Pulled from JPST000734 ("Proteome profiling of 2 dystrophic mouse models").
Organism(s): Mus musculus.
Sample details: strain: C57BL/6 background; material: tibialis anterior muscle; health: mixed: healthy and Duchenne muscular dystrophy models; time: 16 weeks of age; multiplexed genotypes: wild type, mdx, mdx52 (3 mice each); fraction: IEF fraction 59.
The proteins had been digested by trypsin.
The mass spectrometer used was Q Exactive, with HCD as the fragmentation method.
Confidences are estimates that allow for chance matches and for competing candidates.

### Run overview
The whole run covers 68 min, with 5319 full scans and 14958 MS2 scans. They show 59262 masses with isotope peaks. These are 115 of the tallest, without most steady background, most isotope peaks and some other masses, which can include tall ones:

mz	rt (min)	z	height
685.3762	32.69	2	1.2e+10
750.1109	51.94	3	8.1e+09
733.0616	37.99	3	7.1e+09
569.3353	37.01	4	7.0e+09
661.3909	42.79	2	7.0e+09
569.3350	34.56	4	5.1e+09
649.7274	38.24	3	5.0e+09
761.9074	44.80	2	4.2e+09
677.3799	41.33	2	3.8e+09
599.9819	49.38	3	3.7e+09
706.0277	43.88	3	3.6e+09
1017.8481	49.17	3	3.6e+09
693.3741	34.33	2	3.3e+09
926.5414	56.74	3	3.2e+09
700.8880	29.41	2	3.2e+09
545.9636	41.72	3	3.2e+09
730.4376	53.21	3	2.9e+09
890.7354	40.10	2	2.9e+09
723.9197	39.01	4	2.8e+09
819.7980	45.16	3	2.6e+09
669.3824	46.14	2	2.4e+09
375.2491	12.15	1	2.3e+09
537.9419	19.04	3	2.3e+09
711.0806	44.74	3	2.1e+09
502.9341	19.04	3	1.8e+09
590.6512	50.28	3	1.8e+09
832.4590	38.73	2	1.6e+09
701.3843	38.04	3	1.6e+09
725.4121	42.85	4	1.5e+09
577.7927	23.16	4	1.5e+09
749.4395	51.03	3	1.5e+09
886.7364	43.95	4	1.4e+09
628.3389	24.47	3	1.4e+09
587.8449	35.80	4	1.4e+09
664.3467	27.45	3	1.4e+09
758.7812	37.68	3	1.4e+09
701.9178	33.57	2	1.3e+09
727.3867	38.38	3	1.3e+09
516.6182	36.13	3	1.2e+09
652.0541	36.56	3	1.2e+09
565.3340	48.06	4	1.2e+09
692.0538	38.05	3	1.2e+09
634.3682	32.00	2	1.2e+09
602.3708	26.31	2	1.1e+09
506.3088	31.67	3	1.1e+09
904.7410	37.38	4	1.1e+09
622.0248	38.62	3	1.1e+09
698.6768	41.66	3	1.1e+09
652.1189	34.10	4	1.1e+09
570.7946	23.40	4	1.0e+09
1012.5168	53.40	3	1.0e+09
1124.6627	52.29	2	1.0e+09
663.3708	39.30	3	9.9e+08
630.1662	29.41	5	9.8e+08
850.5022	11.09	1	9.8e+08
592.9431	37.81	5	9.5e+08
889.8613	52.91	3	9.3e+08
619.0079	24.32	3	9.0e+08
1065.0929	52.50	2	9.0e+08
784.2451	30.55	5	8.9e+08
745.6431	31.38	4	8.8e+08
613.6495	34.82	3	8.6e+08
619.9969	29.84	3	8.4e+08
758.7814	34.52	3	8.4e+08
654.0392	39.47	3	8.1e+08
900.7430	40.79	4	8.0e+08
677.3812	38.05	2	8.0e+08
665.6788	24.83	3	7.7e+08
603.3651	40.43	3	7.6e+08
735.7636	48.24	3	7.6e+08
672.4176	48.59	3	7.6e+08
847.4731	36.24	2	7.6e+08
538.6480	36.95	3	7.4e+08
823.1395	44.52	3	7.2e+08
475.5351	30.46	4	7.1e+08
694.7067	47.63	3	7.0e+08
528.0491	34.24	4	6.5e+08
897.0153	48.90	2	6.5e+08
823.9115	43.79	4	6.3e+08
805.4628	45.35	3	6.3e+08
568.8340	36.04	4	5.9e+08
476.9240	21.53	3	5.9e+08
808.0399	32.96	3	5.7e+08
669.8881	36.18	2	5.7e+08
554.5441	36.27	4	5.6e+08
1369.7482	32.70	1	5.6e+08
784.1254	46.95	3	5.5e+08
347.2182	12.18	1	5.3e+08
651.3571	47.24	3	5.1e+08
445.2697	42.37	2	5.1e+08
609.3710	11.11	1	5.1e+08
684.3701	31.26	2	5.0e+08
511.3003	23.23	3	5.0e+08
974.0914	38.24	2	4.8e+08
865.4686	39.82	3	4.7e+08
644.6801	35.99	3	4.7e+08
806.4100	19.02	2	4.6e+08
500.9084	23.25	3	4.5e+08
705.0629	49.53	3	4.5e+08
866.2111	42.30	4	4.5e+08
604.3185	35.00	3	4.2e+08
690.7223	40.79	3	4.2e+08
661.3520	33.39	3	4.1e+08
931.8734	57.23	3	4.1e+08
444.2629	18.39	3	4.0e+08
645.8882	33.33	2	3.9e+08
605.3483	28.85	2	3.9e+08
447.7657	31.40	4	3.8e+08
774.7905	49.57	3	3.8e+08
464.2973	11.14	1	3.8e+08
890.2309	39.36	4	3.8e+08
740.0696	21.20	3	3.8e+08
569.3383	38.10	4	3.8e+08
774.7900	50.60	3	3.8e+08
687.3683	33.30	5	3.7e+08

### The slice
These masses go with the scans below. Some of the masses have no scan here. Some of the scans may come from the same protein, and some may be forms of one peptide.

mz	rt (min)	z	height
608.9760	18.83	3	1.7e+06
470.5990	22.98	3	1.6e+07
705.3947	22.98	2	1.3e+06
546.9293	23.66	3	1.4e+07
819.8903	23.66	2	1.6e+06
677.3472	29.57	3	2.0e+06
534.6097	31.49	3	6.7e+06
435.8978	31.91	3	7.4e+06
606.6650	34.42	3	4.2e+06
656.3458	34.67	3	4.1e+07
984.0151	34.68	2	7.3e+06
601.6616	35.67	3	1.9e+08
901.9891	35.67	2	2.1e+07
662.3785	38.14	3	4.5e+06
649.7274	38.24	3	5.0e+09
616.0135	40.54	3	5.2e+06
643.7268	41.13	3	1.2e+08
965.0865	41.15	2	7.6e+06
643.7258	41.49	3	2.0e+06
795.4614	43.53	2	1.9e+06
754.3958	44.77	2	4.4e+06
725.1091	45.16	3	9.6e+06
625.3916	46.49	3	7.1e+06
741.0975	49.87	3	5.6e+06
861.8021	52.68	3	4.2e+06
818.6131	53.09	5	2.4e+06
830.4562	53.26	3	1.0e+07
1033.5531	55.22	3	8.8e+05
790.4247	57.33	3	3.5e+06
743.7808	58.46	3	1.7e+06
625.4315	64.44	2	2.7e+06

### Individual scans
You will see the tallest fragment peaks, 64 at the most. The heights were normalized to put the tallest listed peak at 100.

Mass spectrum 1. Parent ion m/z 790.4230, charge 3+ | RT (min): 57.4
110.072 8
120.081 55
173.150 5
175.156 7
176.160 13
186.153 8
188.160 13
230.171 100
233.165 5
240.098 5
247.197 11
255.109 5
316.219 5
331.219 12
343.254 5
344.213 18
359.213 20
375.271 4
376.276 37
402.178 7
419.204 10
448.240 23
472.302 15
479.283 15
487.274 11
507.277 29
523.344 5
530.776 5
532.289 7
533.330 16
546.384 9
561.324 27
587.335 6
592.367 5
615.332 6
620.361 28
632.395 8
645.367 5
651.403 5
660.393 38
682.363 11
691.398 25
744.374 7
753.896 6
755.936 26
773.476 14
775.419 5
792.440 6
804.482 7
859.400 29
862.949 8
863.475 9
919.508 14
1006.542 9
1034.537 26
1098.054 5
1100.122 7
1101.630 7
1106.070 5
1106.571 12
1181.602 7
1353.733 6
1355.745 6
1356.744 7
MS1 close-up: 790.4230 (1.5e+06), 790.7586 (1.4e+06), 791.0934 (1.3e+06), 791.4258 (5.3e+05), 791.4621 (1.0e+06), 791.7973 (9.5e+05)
Possible sequences: no peptide assigned

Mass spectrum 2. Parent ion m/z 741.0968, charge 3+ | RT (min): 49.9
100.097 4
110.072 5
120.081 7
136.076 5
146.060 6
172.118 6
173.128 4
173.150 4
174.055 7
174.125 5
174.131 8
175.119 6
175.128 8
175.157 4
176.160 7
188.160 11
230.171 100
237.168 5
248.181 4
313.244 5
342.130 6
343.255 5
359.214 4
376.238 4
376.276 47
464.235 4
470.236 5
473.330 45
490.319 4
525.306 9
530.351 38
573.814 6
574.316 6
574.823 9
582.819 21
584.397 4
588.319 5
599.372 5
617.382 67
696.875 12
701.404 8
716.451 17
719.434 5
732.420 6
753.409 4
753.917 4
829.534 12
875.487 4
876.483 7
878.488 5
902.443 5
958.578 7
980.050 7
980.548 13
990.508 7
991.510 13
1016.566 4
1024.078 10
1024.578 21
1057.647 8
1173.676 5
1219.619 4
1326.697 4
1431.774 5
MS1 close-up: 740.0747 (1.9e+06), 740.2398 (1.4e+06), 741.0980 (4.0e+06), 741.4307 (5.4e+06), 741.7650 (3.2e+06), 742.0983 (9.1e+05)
Possible sequences: unassigned

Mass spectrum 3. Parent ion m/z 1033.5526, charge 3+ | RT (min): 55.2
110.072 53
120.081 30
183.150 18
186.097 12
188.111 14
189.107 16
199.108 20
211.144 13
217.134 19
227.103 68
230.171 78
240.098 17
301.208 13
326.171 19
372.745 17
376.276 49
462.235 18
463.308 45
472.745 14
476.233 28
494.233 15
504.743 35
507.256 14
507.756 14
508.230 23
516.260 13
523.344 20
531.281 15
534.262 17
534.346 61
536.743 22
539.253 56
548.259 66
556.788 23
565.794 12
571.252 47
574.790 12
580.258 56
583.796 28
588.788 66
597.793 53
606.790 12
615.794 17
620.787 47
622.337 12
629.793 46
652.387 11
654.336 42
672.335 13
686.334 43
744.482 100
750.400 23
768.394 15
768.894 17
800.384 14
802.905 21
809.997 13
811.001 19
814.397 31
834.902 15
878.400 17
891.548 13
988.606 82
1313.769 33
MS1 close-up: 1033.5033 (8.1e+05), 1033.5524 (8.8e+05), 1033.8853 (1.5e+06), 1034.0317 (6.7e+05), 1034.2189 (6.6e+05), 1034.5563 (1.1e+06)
Possible sequences:
1. (tmt)-AM(ox)M(ox)PGEHGSVLIDSVPEVPFPLASK(tmt) (confidence 98%)
Protein: Zinc fingers and homeoboxes protein 3 (Zhx3, Q8C0Q2)
Marked peaks: 376.28 is y1; 463.31 is y2; 534.35 is y3; 744.48 is y5; 372.75 is y5^2+; 891.55 is y6; 988.61 is y7; 1313.77 is y10; 301.21 is b1; 878.40 is b6; 508.23 is b7^2+; 536.74 is b8^2+; 580.26 is b9^2+; 629.79 is b10^2+; 686.33 is b11^2+; 800.38 is b13^2+; 531.28 is b3-CH4SO; 814.40 is b6-CH4SO; 571.25 is b9-H2O^2+; 620.79 is b10-H2O^2+; 834.90 is b14-H2O^2+; 183.15 is int PL-CO; 199.11 is int PE-CO; 211.14 is int PL; 227.10 is int PE; 326.17 is int VPE; 110.07 is imm(H); 120.08 is imm(F); 230.17 is intact tag

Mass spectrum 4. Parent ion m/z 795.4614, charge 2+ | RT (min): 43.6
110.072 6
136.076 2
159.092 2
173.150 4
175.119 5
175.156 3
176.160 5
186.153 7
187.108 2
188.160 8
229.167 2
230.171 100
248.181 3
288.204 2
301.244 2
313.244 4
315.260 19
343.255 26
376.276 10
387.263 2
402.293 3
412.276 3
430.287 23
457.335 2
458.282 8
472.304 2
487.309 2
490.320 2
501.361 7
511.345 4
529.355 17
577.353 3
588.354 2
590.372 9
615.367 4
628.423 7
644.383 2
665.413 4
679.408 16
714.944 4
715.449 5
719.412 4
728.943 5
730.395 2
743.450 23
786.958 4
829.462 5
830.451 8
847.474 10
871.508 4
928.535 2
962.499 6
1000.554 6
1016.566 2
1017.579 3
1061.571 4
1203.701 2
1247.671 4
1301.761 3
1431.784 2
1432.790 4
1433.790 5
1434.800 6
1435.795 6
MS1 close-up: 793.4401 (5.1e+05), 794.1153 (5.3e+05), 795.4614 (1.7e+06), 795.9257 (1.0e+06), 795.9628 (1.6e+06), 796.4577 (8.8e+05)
Possible sequences:
1. (tmt)-LSVVDQEK(tmt)VD (confidence 99%)
Protein: Beta-enolase (Eno3, P21550)
Marked peaks: 590.37 is y3; 719.41 is y4; 847.47 is y5; 962.50 is y6; 1061.57 is y7; 1247.67 is y9; 343.26 is b1; 430.29 is b2; 529.36 is b3; 628.42 is b4; 743.45 is b5; 871.51 is b6; 1000.55 is b7; 679.41 is b8^2+; 728.94 is b9^2+; 829.46 is y5-H2O; 830.45 is y5-NH3; 412.28 is b2-H2O; 511.35 is b3-H2O; 315.26 is a1; 402.29 is a2; 501.36 is a3; 187.11 is int SV; 457.34 is int K(tmt)V; 487.31 is int EK(tmt); 615.37 is int QEK(tmt); 730.40 is int DQEK(tmt); 230.17 is intact tag

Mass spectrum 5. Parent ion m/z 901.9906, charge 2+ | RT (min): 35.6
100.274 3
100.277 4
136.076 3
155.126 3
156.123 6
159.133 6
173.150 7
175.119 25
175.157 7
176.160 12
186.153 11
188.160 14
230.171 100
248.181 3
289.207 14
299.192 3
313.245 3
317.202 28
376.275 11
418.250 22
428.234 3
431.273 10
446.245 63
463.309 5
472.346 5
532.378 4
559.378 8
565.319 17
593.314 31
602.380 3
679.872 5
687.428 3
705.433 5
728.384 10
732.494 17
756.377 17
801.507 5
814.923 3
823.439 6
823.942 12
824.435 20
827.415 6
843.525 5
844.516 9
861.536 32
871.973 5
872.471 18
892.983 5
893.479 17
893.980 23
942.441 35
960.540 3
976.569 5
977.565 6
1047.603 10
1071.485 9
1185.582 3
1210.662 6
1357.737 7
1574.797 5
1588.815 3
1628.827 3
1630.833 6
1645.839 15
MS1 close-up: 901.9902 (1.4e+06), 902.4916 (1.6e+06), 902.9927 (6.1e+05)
Possible sequences:
1. (tmt)-SEFYADEISK(tmt)R (confidence 99%)
Protein: Acyl-coenzyme A thioesterase 2, mitochondrial (Acot2, Q9QYR9) (or a close relative)
Marked peaks: 175.12 is y1; 532.38 is y2; 732.49 is y4; 861.54 is y5; 431.27 is y5^2+; 976.57 is y6; 1047.60 is y7; 1210.66 is y8; 1357.74 is y9; 317.20 is b1; 446.25 is b2; 593.31 is b3; 756.38 is b4; 827.42 is b5; 942.44 is b6; 1071.49 is b7; 602.38 is y3-NH3; 843.53 is y5-H2O; 844.52 is y5-NH3; 428.23 is b2-H2O; 289.21 is a1; 418.25 is a2; 565.32 is a3; 728.38 is a4; 892.98 is precursor-H2O^2+; 893.48 is precursor-NH3^2+; 687.43 is int EISK(tmt); 136.08 is imm(Y); 230.17 is intact tag; 893.98 is precursor-NH3^2+ iso1

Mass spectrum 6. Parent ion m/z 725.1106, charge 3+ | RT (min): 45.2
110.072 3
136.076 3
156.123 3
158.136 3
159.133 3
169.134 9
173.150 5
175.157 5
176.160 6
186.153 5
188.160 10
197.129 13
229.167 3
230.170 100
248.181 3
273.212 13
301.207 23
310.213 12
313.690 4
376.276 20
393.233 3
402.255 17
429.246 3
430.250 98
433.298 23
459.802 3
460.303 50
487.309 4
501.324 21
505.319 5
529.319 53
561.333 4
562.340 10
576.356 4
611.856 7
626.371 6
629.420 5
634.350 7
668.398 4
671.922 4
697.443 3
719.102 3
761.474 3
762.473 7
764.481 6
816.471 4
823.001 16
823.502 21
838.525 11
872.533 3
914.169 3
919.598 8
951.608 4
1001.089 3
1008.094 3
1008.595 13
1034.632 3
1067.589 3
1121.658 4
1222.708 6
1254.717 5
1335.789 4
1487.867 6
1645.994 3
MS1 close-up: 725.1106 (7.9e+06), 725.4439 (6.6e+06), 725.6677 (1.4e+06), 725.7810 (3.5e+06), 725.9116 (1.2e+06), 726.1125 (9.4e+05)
Possible sequences:
1. (tmt)-AEVPVLLTSDK(tmt)EGK(tmt) (confidence 99%)
Protein: Microtubule-associated protein (Map4, A0A0G2JFH2)
Marked peaks: 376.28 is y1; 433.30 is y2; 562.34 is y3; 919.60 is y4; 460.30 is y4^2+; 1034.63 is y5; 1121.66 is y6; 561.33 is y6^2+; 1222.71 is y7; 611.86 is y7^2+; 1335.79 is y8; 668.40 is y8^2+; 823.00 is y11^2+; 872.53 is y12^2+; 301.21 is b1; 430.25 is b2; 529.32 is b3; 626.37 is b4; 838.53 is b6; 951.61 is b7; 1254.72 is b10; 273.21 is a1; 402.26 is a2; 501.32 is a3; 719.10 is precursor-H2O^3+; 169.13 is int VP-CO; 197.13 is int VP; 310.21 is int PVL; 487.31 is int K(tmt)E; 230.17 is intact tag; 823.50 is y11^2+ iso1

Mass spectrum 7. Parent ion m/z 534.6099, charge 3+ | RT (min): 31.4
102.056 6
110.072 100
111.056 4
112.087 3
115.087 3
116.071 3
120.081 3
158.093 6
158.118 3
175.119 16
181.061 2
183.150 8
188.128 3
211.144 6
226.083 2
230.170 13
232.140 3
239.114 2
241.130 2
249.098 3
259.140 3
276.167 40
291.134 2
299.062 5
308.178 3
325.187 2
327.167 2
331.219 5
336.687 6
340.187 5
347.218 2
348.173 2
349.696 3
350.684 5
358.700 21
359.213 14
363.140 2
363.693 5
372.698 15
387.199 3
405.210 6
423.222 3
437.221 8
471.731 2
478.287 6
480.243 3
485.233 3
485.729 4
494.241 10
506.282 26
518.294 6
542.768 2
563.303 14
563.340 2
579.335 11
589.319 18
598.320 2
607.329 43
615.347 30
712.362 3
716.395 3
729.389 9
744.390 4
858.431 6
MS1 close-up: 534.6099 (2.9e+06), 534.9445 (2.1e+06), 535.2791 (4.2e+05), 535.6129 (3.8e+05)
Possible sequences:
1. (tmt)-EFTHENPLETR (confidence 99%)
Protein: Sodium/potassium-transporting ATPase subunit alpha-2 (Atp1a2, Q6PIE5)
Marked peaks: 175.12 is y1; 276.17 is y2; 405.21 is y3; 518.29 is y4; 615.35 is y5; 308.18 is y5^2+; 729.39 is y6; 858.43 is y7; 359.21 is b1; 506.28 is b2; 607.33 is b3; 744.39 is b4; 372.70 is b4^2+; 437.22 is b5^2+; 494.24 is b6^2+; 542.77 is b7^2+; 158.09 is y1-NH3; 259.14 is y2-NH3; 387.20 is y3-H2O; 598.32 is y5-NH3; 712.36 is y6-NH3; 589.32 is b3-H2O; 363.69 is b4-H2O^2+; 485.23 is b6-H2O^2+; 485.73 is b6-NH3^2+; 331.22 is a1; 478.29 is a2; 579.34 is a3; 716.40 is a4; 183.15 is int PL-CO; 211.14 is int PL; 239.11 is int TH; 325.19 is int NPL; 340.19 is int PLE; 102.06 is imm(E); 110.07 is imm(H); 112.09 is imm(R-NH3); 120.08 is imm(F); 230.17 is intact tag

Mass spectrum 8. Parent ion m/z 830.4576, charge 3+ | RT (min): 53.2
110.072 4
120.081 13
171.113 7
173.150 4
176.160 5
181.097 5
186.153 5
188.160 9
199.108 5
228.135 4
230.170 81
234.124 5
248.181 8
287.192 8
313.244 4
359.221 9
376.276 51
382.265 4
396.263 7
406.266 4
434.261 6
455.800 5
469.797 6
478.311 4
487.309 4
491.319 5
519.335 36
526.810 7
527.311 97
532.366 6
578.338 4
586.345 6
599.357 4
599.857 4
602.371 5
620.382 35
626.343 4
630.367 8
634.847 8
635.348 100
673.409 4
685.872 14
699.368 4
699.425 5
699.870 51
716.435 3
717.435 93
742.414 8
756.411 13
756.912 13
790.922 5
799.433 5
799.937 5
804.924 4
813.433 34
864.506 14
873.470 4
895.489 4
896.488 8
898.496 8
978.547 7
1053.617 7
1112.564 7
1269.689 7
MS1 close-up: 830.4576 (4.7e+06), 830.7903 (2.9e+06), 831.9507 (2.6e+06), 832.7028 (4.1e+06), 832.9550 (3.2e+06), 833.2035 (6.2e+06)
Possible sequences:
1. (tmt)-GFK(tmt)FDTDELNFPTE(me)K(tmt) (confidence 90%)
Protein: Sodium/potassium-transporting ATPase subunit alpha-2 (Atp1a2, Q6PIE5)
Marked peaks: 376.28 is y1; 519.34 is y2; 620.38 is y3; 717.44 is y4; 359.22 is y4^2+; 864.51 is y5; 978.55 is y6; 287.19 is b1; 434.26 is b2; 396.26 is b3^2+; 469.80 is b4^2+; 1053.62 is b5; 527.31 is b5^2+; 1269.69 is b7; 635.35 is b7^2+; 699.87 is b8^2+; 756.41 is b9^2+; 813.43 is b10^2+; 602.37 is y3-H2O; 699.43 is y4-H2O; 626.34 is b7-H2O^2+; 804.92 is b10-NH3^2+; 406.27 is a2; 171.11 is int PT-CO; 181.10 is int PT-H2O; 199.11 is int PT; 228.14 is int LN; 120.08 is imm(F); 230.17 is intact tag; 756.91 is b9^2+ iso1

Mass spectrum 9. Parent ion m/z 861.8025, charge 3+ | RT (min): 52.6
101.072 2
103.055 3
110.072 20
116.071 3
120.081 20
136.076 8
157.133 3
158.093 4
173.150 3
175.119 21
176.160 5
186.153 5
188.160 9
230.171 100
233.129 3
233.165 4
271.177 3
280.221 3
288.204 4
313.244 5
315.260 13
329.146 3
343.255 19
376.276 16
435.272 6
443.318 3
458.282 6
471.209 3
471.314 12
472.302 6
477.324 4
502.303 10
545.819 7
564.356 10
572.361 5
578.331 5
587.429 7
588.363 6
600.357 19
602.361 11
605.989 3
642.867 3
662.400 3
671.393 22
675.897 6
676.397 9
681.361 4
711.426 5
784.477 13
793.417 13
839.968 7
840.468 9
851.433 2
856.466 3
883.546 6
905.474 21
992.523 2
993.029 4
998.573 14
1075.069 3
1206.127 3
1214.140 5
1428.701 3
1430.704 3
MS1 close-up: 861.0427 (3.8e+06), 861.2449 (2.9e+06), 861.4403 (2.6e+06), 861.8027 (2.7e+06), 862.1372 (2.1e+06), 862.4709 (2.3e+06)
Possible sequences:
1. (tmt)-LQEALVDC(cam)YK(tmt)PTEE(me)FIR (confidence 85%)
2. none of these (confidence 15%)
Protein: Protein phosphatase 1 regulatory subunit 14C (Ppp1r14c, Q8R4S0)
Marked peaks: 175.12 is y1; 288.20 is y2; 435.27 is y3; 578.33 is y4; 905.47 is y7; 793.42 is y10^2+; 992.52 is y14^2+; 343.26 is b1; 471.31 is b2; 600.36 is b3; 671.39 is b4; 784.48 is b5; 883.55 is b6; 998.57 is b7; 839.97 is b10^2+; 1075.07 is b14^2+; 158.09 is y1-NH3; 271.18 is y2-NH3; 315.26 is a1; 443.32 is a2; 572.36 is a3; 329.15 is int QEA; 471.21 is int PTEE(me); 681.36 is int C(cam)YK(tmt); 101.07 is imm(Q); 120.08 is imm(F); 136.08 is imm(Y); 230.17 is intact tag; 840.47 is b10^2+ iso1; 993.03 is y14^2+ iso1

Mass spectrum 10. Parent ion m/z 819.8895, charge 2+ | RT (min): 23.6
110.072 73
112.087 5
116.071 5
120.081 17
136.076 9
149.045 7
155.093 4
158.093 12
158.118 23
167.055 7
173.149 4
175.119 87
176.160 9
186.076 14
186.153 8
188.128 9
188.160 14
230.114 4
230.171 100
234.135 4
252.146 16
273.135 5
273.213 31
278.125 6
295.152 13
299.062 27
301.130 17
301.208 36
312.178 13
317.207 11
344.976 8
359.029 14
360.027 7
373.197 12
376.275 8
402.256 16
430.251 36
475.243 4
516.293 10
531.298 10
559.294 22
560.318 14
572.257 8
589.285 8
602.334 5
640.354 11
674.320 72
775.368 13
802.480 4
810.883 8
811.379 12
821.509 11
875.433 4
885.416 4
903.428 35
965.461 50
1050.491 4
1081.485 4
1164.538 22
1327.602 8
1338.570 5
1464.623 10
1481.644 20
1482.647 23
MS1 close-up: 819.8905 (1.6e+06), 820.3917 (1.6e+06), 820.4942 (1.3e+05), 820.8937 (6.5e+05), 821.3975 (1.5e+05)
Possible sequences:
1. (tmt)-AEEDTQFNYHR (confidence 99%)
Protein: Structural maintenance of chromosomes protein 1A (Smc1a, Q9CU62)
Marked peaks: 175.12 is y1; 312.18 is y2; 475.24 is y3; 589.29 is y4; 965.46 is y7; 1338.57 is y10; 301.21 is b1; 430.25 is b2; 559.29 is b3; 674.32 is b4; 775.37 is b5; 903.43 is b6; 1050.49 is b7; 1164.54 is b8; 1327.60 is b9; 158.09 is y1-NH3; 295.15 is y2-NH3; 572.26 is y4-NH3; 885.42 is b6-H2O; 273.21 is a1; 402.26 is a2; 531.30 is a3; 875.43 is a6; 810.88 is precursor-H2O^2+; 811.38 is precursor-NH3^2+; 230.11 is int TQ; 273.14 is int YH-CO; 301.13 is int YH; 110.07 is imm(H); 112.09 is imm(R-NH3); 120.08 is imm(F); 136.08 is imm(Y); 230.17 is intact tag

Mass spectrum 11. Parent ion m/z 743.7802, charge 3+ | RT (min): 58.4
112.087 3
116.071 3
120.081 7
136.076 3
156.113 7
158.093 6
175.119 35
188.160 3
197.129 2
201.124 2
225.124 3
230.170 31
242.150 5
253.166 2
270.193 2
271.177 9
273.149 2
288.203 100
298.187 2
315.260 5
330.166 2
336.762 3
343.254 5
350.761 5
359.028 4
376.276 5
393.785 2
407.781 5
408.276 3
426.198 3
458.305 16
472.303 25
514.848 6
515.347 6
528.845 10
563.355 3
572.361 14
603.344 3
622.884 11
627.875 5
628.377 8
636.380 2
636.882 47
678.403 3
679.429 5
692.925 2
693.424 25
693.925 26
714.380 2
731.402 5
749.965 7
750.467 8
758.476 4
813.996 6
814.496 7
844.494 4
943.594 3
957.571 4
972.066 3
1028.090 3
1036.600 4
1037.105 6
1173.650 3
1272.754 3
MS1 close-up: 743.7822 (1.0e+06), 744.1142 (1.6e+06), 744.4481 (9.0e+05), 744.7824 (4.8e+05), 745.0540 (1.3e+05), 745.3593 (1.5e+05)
Possible sequences:
1. (tmt)-LK(tmt)NELSELLQLSDIR (confidence 99%)
Protein: T-cell activation inhibitor, mitochondrial (TCAIM, Q66JZ4)
Marked peaks: 175.12 is y1; 288.20 is y2; 603.34 is y5; 731.40 is y6; 844.49 is y7; 957.57 is y8; 1173.65 is y10; 343.25 is b1; 350.76 is b2^2+; 407.78 is b3^2+; 943.59 is b4; 472.30 is b4^2+; 528.85 is b5^2+; 572.36 is b6^2+; 1272.75 is b7; 636.88 is b7^2+; 693.42 is b8^2+; 749.97 is b9^2+; 814.00 is b10^2+; 158.09 is y1-NH3; 270.19 is y2-H2O; 271.18 is y2-NH3; 714.38 is y6-NH3; 563.36 is b6-H2O^2+; 627.88 is b7-H2O^2+; 315.26 is a1; 201.12 is int LS; 242.15 is int LQ; 330.17 is int ELS; 112.09 is imm(R-NH3); 230.17 is intact tag; 628.38 is b7-H2O^2+ iso1; 693.93 is b8^2+ iso1; 750.47 is b9^2+ iso1; 814.50 is b10^2+ iso1

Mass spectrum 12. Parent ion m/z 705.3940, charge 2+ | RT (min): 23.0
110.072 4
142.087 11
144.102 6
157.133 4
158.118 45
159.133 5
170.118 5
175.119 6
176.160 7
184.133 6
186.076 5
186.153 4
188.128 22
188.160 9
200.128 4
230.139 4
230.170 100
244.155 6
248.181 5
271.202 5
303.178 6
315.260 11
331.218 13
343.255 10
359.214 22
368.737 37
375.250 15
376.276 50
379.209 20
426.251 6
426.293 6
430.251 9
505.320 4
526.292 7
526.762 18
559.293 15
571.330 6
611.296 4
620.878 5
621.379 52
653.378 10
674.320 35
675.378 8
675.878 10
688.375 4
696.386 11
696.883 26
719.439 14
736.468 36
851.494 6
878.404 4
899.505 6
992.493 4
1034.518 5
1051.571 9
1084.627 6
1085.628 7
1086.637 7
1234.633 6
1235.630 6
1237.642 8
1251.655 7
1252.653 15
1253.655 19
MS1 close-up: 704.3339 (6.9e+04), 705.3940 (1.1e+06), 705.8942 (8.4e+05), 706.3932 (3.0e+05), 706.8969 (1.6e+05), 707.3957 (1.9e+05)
Possible sequences:
1. (tmt)-EAEDGFRK(tmt) (confidence 98%)
Protein: Protein kinase C and casein kinase substrate in neurons protein 2 (Pacsin2, Q9WVE8) (or a close relative)
Marked peaks: 376.28 is y1; 736.47 is y4; 368.74 is y4^2+; 851.49 is y5; 426.25 is y5^2+; 1051.57 is y7; 526.29 is y7^2+; 359.21 is b1; 430.25 is b2; 559.29 is b3; 674.32 is b4; 878.40 is b6; 1034.52 is b7; 719.44 is y4-NH3; 331.22 is a1; 696.39 is precursor-H2O^2+; 696.88 is precursor-NH3^2+; 230.17 is intact tag

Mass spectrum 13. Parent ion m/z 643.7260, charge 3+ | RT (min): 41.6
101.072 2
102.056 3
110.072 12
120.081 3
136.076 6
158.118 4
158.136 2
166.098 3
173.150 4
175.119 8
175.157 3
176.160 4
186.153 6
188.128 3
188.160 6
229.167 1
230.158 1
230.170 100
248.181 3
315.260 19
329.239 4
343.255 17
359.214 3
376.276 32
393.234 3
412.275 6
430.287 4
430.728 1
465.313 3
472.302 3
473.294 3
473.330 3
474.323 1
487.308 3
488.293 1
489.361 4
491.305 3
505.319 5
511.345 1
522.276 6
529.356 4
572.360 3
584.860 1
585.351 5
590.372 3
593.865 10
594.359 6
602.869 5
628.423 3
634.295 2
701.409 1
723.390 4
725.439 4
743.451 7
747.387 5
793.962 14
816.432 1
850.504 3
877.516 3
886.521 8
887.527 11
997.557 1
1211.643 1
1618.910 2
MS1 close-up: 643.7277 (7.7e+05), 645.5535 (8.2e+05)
Possible sequences: no reliable match

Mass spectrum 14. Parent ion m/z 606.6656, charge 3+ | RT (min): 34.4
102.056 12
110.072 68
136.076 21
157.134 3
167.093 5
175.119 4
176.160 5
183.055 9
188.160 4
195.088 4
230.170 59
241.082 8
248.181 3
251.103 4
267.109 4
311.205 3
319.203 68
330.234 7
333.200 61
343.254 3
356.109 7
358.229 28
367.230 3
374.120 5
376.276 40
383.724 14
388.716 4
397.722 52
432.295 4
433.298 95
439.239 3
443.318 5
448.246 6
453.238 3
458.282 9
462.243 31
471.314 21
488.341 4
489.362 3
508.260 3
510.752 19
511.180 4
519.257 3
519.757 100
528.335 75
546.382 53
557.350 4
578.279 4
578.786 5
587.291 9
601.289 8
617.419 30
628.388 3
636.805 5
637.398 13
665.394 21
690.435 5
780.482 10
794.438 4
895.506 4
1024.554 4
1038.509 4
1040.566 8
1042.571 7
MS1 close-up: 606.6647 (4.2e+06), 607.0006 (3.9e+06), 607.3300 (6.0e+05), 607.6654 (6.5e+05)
Possible sequences:
1. (tmt)-QLGHEEDYALGK(tmt) (confidence 99%)
Protein: Beta-adrenergic receptor kinase 1 (Grk2, Q99MK8)
Marked peaks: 376.28 is y1; 433.30 is y2; 546.38 is y3; 617.42 is y4; 780.48 is y5; 895.51 is y6; 1024.55 is y7; 358.23 is b1; 471.31 is b2; 528.34 is b3; 665.39 is b4; 333.20 is b4^2+; 794.44 is b5; 397.72 is b5^2+; 462.24 is b6^2+; 1038.51 is b7; 519.76 is b7^2+; 601.29 is b8^2+; 636.81 is b9^2+; 388.72 is b5-H2O^2+; 453.24 is b6-H2O^2+; 510.75 is b7-H2O^2+; 330.23 is a1; 443.32 is a2; 637.40 is a4; 167.09 is int GH-CO; 195.09 is int GH; 267.11 is int HE; 356.11 is int EED-H2O; 374.12 is int EED; 511.18 is int HEED; 102.06 is imm(E); 110.07 is imm(H); 136.08 is imm(Y); 230.17 is intact tag

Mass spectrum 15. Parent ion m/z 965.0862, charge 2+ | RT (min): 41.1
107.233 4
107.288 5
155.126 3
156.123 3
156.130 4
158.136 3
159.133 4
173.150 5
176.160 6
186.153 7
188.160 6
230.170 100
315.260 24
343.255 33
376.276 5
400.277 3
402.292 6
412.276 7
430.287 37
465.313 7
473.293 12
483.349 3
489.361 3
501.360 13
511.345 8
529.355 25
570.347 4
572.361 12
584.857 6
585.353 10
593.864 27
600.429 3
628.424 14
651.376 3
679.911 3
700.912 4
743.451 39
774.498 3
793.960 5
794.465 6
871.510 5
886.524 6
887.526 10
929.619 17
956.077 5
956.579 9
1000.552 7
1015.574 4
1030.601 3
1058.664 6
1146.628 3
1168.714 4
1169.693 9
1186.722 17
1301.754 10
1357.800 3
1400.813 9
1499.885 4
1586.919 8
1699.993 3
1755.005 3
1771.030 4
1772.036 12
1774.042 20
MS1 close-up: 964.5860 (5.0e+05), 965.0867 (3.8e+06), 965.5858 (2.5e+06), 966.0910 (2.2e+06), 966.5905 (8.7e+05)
Relative to scan 4, the neutral mass is about 339.25 Da heavier. Recurring here: scan 4's b1, b2, b3, b4, b5, b6 and b7. Moved by the same mass: scan 4's y3 to 929.62 (y4 here), y4 to 1058.66 (y5 here), y5 to 1186.72 (y6 here), y6 to 1301.75 (y7 here), y7 to 1400.81 (y8 here).
Possible sequences:
1. (tmt)-LSVVDQEK(tmt)VD(-h2o)K(tmt) (confidence 90%)
Protein: Beta-enolase (Eno3, P21550)
Marked peaks: 376.28 is y1; 473.29 is y2; 572.36 is y3; 929.62 is y4; 1058.66 is y5; 1186.72 is y6; 593.86 is y6^2+; 1301.75 is y7; 651.38 is y7^2+; 1400.81 is y8; 700.91 is y8^2+; 1499.89 is y9; 1586.92 is y10; 793.96 is y10^2+; 343.26 is b1; 430.29 is b2; 529.36 is b3; 628.42 is b4; 743.45 is b5; 871.51 is b6; 1000.55 is b7; 1357.80 is b8; 1168.71 is y6-H2O; 1169.69 is y6-NH3; 584.86 is y6-H2O^2+; 585.35 is y6-NH3^2+; 412.28 is b2-H2O; 511.35 is b3-H2O; 315.26 is a1; 402.29 is a2; 501.36 is a3; 600.43 is a4; 956.08 is precursor-H2O^2+; 956.58 is precursor-NH3^2+; 230.17 is intact tag; 794.47 is y10^2+ iso1

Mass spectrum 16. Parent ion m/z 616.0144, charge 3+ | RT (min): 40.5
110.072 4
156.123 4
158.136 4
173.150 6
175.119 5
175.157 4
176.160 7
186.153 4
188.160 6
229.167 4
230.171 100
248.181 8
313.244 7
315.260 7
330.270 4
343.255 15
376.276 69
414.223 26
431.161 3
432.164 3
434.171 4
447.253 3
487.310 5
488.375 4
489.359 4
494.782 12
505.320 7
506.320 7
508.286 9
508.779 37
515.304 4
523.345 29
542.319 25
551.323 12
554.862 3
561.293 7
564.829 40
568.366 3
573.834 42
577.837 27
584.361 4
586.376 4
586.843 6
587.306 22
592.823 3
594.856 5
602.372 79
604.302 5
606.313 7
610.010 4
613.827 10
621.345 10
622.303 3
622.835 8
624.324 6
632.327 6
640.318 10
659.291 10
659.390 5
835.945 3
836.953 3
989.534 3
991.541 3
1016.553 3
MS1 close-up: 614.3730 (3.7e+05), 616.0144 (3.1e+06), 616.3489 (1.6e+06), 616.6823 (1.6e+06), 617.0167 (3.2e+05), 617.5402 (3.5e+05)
Possible sequences:
1. (tmt)-LYDK(tmt)IDPEK(tmt) plus a calcium ion in place of two protons (+37.947 Da), site not determined (confidence 90%)
Protein: Acyl carrier protein, mitochondrial (Ndufab1, Q9CR21)
Marked peaks: 376.28 is y1; 505.32 is y2; 602.37 is y3; 343.26 is b1; 506.32 is b2; 659.29 is b3; 1016.55 is b4; 508.78 is b4^2+; 622.84 is b6^2+; 487.31 is y2-H2O; 584.36 is y3-H2O; 613.83 is b6-H2O^2+; 315.26 is a1; 610.01 is precursor-H2O^3+; 586.38 is int K(tmt)ID; 624.32 is int D(ca)K(tmt)I; 230.17 is intact tag

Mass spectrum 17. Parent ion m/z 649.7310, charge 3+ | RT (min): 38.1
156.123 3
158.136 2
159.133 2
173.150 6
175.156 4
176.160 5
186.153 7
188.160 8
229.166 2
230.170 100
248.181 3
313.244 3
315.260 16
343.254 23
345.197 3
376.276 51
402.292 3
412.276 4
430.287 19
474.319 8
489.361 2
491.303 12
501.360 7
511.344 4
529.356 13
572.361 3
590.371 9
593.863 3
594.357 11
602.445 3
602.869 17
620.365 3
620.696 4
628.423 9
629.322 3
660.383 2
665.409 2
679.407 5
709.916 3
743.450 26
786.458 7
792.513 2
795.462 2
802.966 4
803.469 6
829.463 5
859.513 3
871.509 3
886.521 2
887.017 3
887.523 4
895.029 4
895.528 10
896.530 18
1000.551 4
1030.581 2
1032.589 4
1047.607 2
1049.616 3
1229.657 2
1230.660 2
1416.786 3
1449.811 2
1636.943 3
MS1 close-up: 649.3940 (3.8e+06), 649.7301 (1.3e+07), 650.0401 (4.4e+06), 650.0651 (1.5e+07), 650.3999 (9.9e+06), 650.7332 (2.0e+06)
Relative to scan 15, this peptide measures about 18.01 Da heavier. The peaks in common include that scan's b1, b2, b3, b4, b5, b6, b7 and y1. Moved by the same mass, divided by the ion's charge: scan 15's y2 to 491.30, y3 to 590.37, y6^2+ to 602.87, y7^2+ to 660.38, y8^2+ to 709.92.
Possible sequences:
1. (tmt)-LSVVDQEK(tmt)VDK(tmt) (confidence 99%)
Protein: Beta-enolase (Eno3, P21550)
Marked peaks: 376.28 is y1; 491.30 is y2; 590.37 is y3; 474.32 is y4^2+; 602.87 is y6^2+; 660.38 is y7^2+; 709.92 is y8^2+; 802.97 is y10^2+; 343.25 is b1; 430.29 is b2; 529.36 is b3; 628.42 is b4; 743.45 is b5; 871.51 is b6; 1000.55 is b7; 679.41 is b8^2+; 786.46 is b10^2+; 572.36 is y3-H2O; 593.86 is y6-H2O^2+; 594.36 is y6-NH3^2+; 412.28 is b2-H2O; 511.34 is b3-H2O; 315.26 is a1; 402.29 is a2; 501.36 is a3; 230.17 is intact tag; 803.47 is y10^2+ iso1

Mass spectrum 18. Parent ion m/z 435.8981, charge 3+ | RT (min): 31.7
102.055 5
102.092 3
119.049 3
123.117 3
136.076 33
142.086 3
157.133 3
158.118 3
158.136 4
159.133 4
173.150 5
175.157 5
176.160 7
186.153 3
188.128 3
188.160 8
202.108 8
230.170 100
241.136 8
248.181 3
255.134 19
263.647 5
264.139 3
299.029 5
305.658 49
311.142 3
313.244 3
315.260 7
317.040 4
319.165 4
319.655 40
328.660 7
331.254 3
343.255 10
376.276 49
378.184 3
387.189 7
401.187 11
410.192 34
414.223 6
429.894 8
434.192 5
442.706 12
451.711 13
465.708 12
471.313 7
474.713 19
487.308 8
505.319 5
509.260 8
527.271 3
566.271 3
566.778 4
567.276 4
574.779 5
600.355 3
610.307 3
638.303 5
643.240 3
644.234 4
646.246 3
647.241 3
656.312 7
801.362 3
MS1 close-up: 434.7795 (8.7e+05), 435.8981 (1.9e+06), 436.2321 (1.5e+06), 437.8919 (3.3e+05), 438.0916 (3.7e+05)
Possible sequences: unassigned

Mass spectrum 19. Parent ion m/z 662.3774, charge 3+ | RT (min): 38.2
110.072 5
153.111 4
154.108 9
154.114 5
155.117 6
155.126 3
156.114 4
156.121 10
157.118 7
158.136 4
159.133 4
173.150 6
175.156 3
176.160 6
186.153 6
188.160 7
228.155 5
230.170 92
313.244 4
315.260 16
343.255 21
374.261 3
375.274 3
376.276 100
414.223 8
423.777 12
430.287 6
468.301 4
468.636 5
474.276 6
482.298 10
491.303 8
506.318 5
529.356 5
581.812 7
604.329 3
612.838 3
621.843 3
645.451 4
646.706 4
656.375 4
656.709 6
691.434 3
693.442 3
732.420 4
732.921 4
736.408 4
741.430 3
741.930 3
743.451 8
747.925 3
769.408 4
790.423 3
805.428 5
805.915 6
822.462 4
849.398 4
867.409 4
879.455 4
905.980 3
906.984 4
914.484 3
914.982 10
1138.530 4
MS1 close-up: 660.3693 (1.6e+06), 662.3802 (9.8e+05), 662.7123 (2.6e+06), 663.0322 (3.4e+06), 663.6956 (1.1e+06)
Compared with scan 17, this peptide measures about 37.94 Da heavier. Recurring here: that scan's b1, b2, b3, b5, y1 and y2. Shifted by that mass, divided by the ion's charge: scan 17's b10^2+ to 805.43, y6^2+ to 621.84.
Possible sequences:
1. (tmt)-LSVVDQEK(tmt)VDK(tmt) and a calcium ion in place of two protons (+37.947 Da), position not fixed by the fragments (confidence 90%)
Protein: Beta-enolase (Eno3, P21550)
Marked peaks: 376.28 is y1; 491.30 is y2; 621.84 is y6^2+; 343.26 is b1; 430.29 is b2; 529.36 is b3; 743.45 is b5; 805.43 is b10^2+; 474.28 is y2-NH3; 612.84 is y6-H2O^2+; 315.26 is a1; 656.38 is precursor-H2O^3+; 656.71 is precursor-NH3^3+; 230.17 is intact tag

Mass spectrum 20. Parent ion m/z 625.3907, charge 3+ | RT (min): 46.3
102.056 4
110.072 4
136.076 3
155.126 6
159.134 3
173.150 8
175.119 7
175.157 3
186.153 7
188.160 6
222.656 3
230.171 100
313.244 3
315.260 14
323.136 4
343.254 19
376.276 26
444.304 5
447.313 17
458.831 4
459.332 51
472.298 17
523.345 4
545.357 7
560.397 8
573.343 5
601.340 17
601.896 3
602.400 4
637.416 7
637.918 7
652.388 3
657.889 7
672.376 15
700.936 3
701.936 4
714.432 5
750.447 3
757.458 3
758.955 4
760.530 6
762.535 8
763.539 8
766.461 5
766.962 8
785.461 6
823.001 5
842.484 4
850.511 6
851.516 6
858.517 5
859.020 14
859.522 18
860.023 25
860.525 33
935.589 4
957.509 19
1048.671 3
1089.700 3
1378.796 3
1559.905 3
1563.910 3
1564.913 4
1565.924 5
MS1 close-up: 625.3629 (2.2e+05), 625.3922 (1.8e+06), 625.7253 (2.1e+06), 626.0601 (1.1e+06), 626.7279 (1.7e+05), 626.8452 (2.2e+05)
Possible sequences:
1. (tmt)-LEQELK(tmt)DLAK(tmt) (confidence 70%)
2. none of these (confidence 30%)
Marked peaks: 376.28 is y1; 447.31 is y2; 560.40 is y3; 701.94 is y8^2+; 766.46 is y9^2+; 343.25 is b1; 472.30 is b2; 842.48 is b5; 657.89 is b7^2+; 714.43 is b8^2+; 757.46 is y9-H2O^2+; 315.26 is a1; 444.30 is a2; 102.06 is imm(E); 230.17 is intact tag; 766.96 is y9^2+ iso1

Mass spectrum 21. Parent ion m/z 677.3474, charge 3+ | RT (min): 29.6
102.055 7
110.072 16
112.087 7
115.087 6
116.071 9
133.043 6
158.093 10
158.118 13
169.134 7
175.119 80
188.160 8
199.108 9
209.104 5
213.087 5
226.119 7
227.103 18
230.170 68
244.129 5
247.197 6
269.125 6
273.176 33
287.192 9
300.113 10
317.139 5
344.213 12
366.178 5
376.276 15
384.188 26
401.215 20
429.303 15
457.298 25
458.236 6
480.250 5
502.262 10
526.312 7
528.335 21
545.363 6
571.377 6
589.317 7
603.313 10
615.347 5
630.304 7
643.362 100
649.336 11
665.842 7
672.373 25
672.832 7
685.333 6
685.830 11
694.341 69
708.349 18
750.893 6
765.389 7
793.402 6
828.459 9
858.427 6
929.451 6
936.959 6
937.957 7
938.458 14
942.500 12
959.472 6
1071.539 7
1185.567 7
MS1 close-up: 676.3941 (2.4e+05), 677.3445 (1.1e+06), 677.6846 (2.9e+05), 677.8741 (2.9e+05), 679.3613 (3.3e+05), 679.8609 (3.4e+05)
Possible sequences:
1. (tmt)-GGLADC(cam)RENGVGITPER (confidence 99%)
Protein: Microtubule-associated protein (Map4, A0A0G2JFH2)
Marked peaks: 175.12 is y1; 401.22 is y3; 502.26 is y4; 615.35 is y5; 672.37 is y6; 828.46 is y8; 942.50 is y9; 1071.54 is y10; 694.34 is y12^2+; 287.19 is b1; 344.21 is b2; 457.30 is b3; 528.34 is b4; 643.36 is b5; 480.25 is b7^2+; 630.30 is b10^2+; 708.35 is b12^2+; 158.09 is y1-NH3; 384.19 is y3-NH3; 685.33 is y12-H2O^2+; 685.83 is y12-NH3^2+; 429.30 is a3; 199.11 is int TP; 227.10 is int PE; 317.14 is int C(cam)R; 102.06 is imm(E); 112.09 is imm(R-NH3); 133.04 is imm(C(cam)); 230.17 is intact tag

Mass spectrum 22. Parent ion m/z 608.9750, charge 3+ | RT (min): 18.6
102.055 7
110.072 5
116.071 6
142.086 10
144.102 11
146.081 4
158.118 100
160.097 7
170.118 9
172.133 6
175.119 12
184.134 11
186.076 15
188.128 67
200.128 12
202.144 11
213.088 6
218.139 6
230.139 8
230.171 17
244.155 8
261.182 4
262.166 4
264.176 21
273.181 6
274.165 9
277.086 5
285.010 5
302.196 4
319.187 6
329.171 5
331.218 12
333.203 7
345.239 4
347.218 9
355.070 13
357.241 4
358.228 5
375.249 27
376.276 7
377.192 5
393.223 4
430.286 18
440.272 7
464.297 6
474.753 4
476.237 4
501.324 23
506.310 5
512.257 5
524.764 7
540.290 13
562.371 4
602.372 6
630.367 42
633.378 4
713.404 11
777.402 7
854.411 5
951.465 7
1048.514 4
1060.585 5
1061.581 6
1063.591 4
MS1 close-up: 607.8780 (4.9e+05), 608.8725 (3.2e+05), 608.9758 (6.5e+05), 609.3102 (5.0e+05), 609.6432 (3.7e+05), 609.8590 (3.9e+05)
Possible sequences:
1. (tmt)-TVAEM(ox)PPAQDHK(succ)R (confidence 85%)
2. none of these (confidence 15%)
Protein: Trifunctional purine biosynthetic protein adenosine-3 (Gart, Q64737)
Marked peaks: 175.12 is y1; 540.29 is y3; 854.41 is y6; 951.47 is y7; 476.24 is y7^2+; 1048.51 is y8; 524.76 is y8^2+; 331.22 is b1; 430.29 is b2; 501.32 is b3; 630.37 is b4; 777.40 is b5; 713.40 is b5-CH4SO; 602.37 is a4; 102.06 is imm(E); 110.07 is imm(H); 230.17 is intact tag

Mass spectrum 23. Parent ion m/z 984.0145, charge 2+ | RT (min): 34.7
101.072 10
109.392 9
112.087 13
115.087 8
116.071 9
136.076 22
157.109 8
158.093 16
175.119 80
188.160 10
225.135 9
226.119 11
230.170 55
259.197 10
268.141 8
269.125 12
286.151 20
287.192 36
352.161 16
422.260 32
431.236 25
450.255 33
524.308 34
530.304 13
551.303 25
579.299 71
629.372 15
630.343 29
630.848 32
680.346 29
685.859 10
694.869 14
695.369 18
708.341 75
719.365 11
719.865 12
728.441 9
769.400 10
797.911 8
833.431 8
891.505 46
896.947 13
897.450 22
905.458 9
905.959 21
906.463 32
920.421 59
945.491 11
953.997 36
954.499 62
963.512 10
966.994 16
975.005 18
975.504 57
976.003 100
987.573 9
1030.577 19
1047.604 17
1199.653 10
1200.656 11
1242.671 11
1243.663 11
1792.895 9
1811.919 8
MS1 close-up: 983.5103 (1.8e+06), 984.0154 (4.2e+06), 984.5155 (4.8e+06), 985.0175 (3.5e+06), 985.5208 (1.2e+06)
Possible sequences:
1. (tmt)-GYEEPDRYVVVGAQR (confidence 99%)
Protein: Transferrin receptor protein 1 (Tfrc, Q62351)
Marked peaks: 175.12 is y1; 431.24 is y4; 530.30 is y5; 629.37 is y6; 728.44 is y7; 891.51 is y8; 1047.60 is y9; 524.31 is y9^2+; 630.34 is y11^2+; 694.87 is y12^2+; 287.19 is b1; 450.26 is b2; 579.30 is b3; 708.34 is b4; 920.42 is b6; 719.37 is b10^2+; 1792.90 is b14; 157.11 is y1-H2O; 158.09 is y1-NH3; 286.15 is y2-NH3; 1030.58 is y9-NH3; 1242.67 is y11-NH3; 685.86 is y12-H2O^2+; 259.20 is a1; 422.26 is a2; 551.30 is a3; 680.35 is a4; 975.01 is precursor-H2O^2+; 975.50 is precursor-NH3^2+; 101.07 is imm(Q); 112.09 is imm(R-NH3); 136.08 is imm(Y); 230.17 is intact tag; 630.85 is y11^2+ iso1; 695.37 is y12^2+ iso1; 719.87 is b10^2+ iso1; 976.00 is precursor-NH3^2+ iso1

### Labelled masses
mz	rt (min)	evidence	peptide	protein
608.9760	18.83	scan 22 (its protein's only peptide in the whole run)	(tmt)-TVAEM(ox)PPAQDHK(succ)R	Gart (rests on one peptide)
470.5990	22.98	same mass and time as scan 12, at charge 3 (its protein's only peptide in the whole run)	(tmt)-EAEDGFRK(tmt)	Pacsin2 (or a close relative) (rests on one peptide)
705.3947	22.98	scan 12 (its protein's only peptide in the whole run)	(tmt)-EAEDGFRK(tmt)	Pacsin2 (or a close relative) (rests on one peptide)
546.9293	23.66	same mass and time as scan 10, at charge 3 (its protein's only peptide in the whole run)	(tmt)-AEEDTQFNYHR	Smc1a (rests on one peptide)
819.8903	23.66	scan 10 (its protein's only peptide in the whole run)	(tmt)-AEEDTQFNYHR	Smc1a (rests on one peptide)
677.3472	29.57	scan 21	(tmt)-GGLADC(cam)RENGVGITPER	Map4
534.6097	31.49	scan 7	(tmt)-EFTHENPLETR	Atp1a2
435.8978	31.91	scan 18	unknown	-
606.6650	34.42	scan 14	(tmt)-QLGHEEDYALGK(tmt)	Grk2
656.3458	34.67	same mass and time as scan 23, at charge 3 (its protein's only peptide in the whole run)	(tmt)-GYEEPDRYVVVGAQR	Tfrc (rests on one peptide)
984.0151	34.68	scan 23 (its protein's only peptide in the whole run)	(tmt)-GYEEPDRYVVVGAQR	Tfrc (rests on one peptide)
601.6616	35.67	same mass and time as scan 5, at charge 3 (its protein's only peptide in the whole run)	(tmt)-SEFYADEISK(tmt)R	Acot2 (or a close relative) (rests on one peptide)
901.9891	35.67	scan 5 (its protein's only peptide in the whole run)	(tmt)-SEFYADEISK(tmt)R	Acot2 (or a close relative) (rests on one peptide)
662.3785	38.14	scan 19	(tmt)-LSVVDQEK(tmt)VDK(tmt) with a calcium ion in place of two protons (+37.947 Da) (unlocalised)	Eno3
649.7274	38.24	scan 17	(tmt)-LSVVDQEK(tmt)VDK(tmt)	Eno3
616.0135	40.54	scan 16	(tmt)-LYDK(tmt)IDPEK(tmt) with a calcium ion in place of two protons (+37.947 Da); the site is not settled	Ndufab1
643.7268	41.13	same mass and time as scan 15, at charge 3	(tmt)-LSVVDQEK(tmt)VD(-h2o)K(tmt)	Eno3
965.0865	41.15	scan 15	(tmt)-LSVVDQEK(tmt)VD(-h2o)K(tmt)	Eno3
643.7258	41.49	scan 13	unknown	-
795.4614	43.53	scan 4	(tmt)-LSVVDQEK(tmt)VD	Eno3
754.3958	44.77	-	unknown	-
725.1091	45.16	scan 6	(tmt)-AEVPVLLTSDK(tmt)EGK(tmt)	Map4
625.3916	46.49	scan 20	(tmt)-LEQELK(tmt)DLAK(tmt) (uncertain)	-
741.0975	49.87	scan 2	unknown	-
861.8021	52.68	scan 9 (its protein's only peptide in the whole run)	(tmt)-LQEALVDC(cam)YK(tmt)PTEE(me)FIR	Ppp1r14c (rests on one peptide)
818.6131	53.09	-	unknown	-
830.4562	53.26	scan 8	(tmt)-GFK(tmt)FDTDELNFPTE(me)K(tmt)	Atp1a2
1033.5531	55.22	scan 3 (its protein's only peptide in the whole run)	(tmt)-AM(ox)M(ox)PGEHGSVLIDSVPEVPFPLASK(tmt)	Zhx3 (rests on one peptide)
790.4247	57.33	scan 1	unknown	-
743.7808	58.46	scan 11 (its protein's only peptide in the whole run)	(tmt)-LK(tmt)NELSELLQLSDIR	TCAIM (rests on one peptide)
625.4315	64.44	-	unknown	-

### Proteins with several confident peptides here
- Scans 4, 15, 17 and 19: 2 peptides of Beta-enolase (Eno3, P21550). These scans cover residues 82-92 of its 434 residues.
- Scans 6 and 21: 2 peptides of Microtubule-associated protein (Map4, A0A0G2JFH2). These scans cover residues 413-426 and 847-863 of its 1441 residues.
- Scans 7 and 8: 2 peptides of Sodium/potassium-transporting ATPase subunit alpha-2 (Atp1a2, Q6PIE5). These scans cover residues 228-238 and 565-579 of its 1020 residues.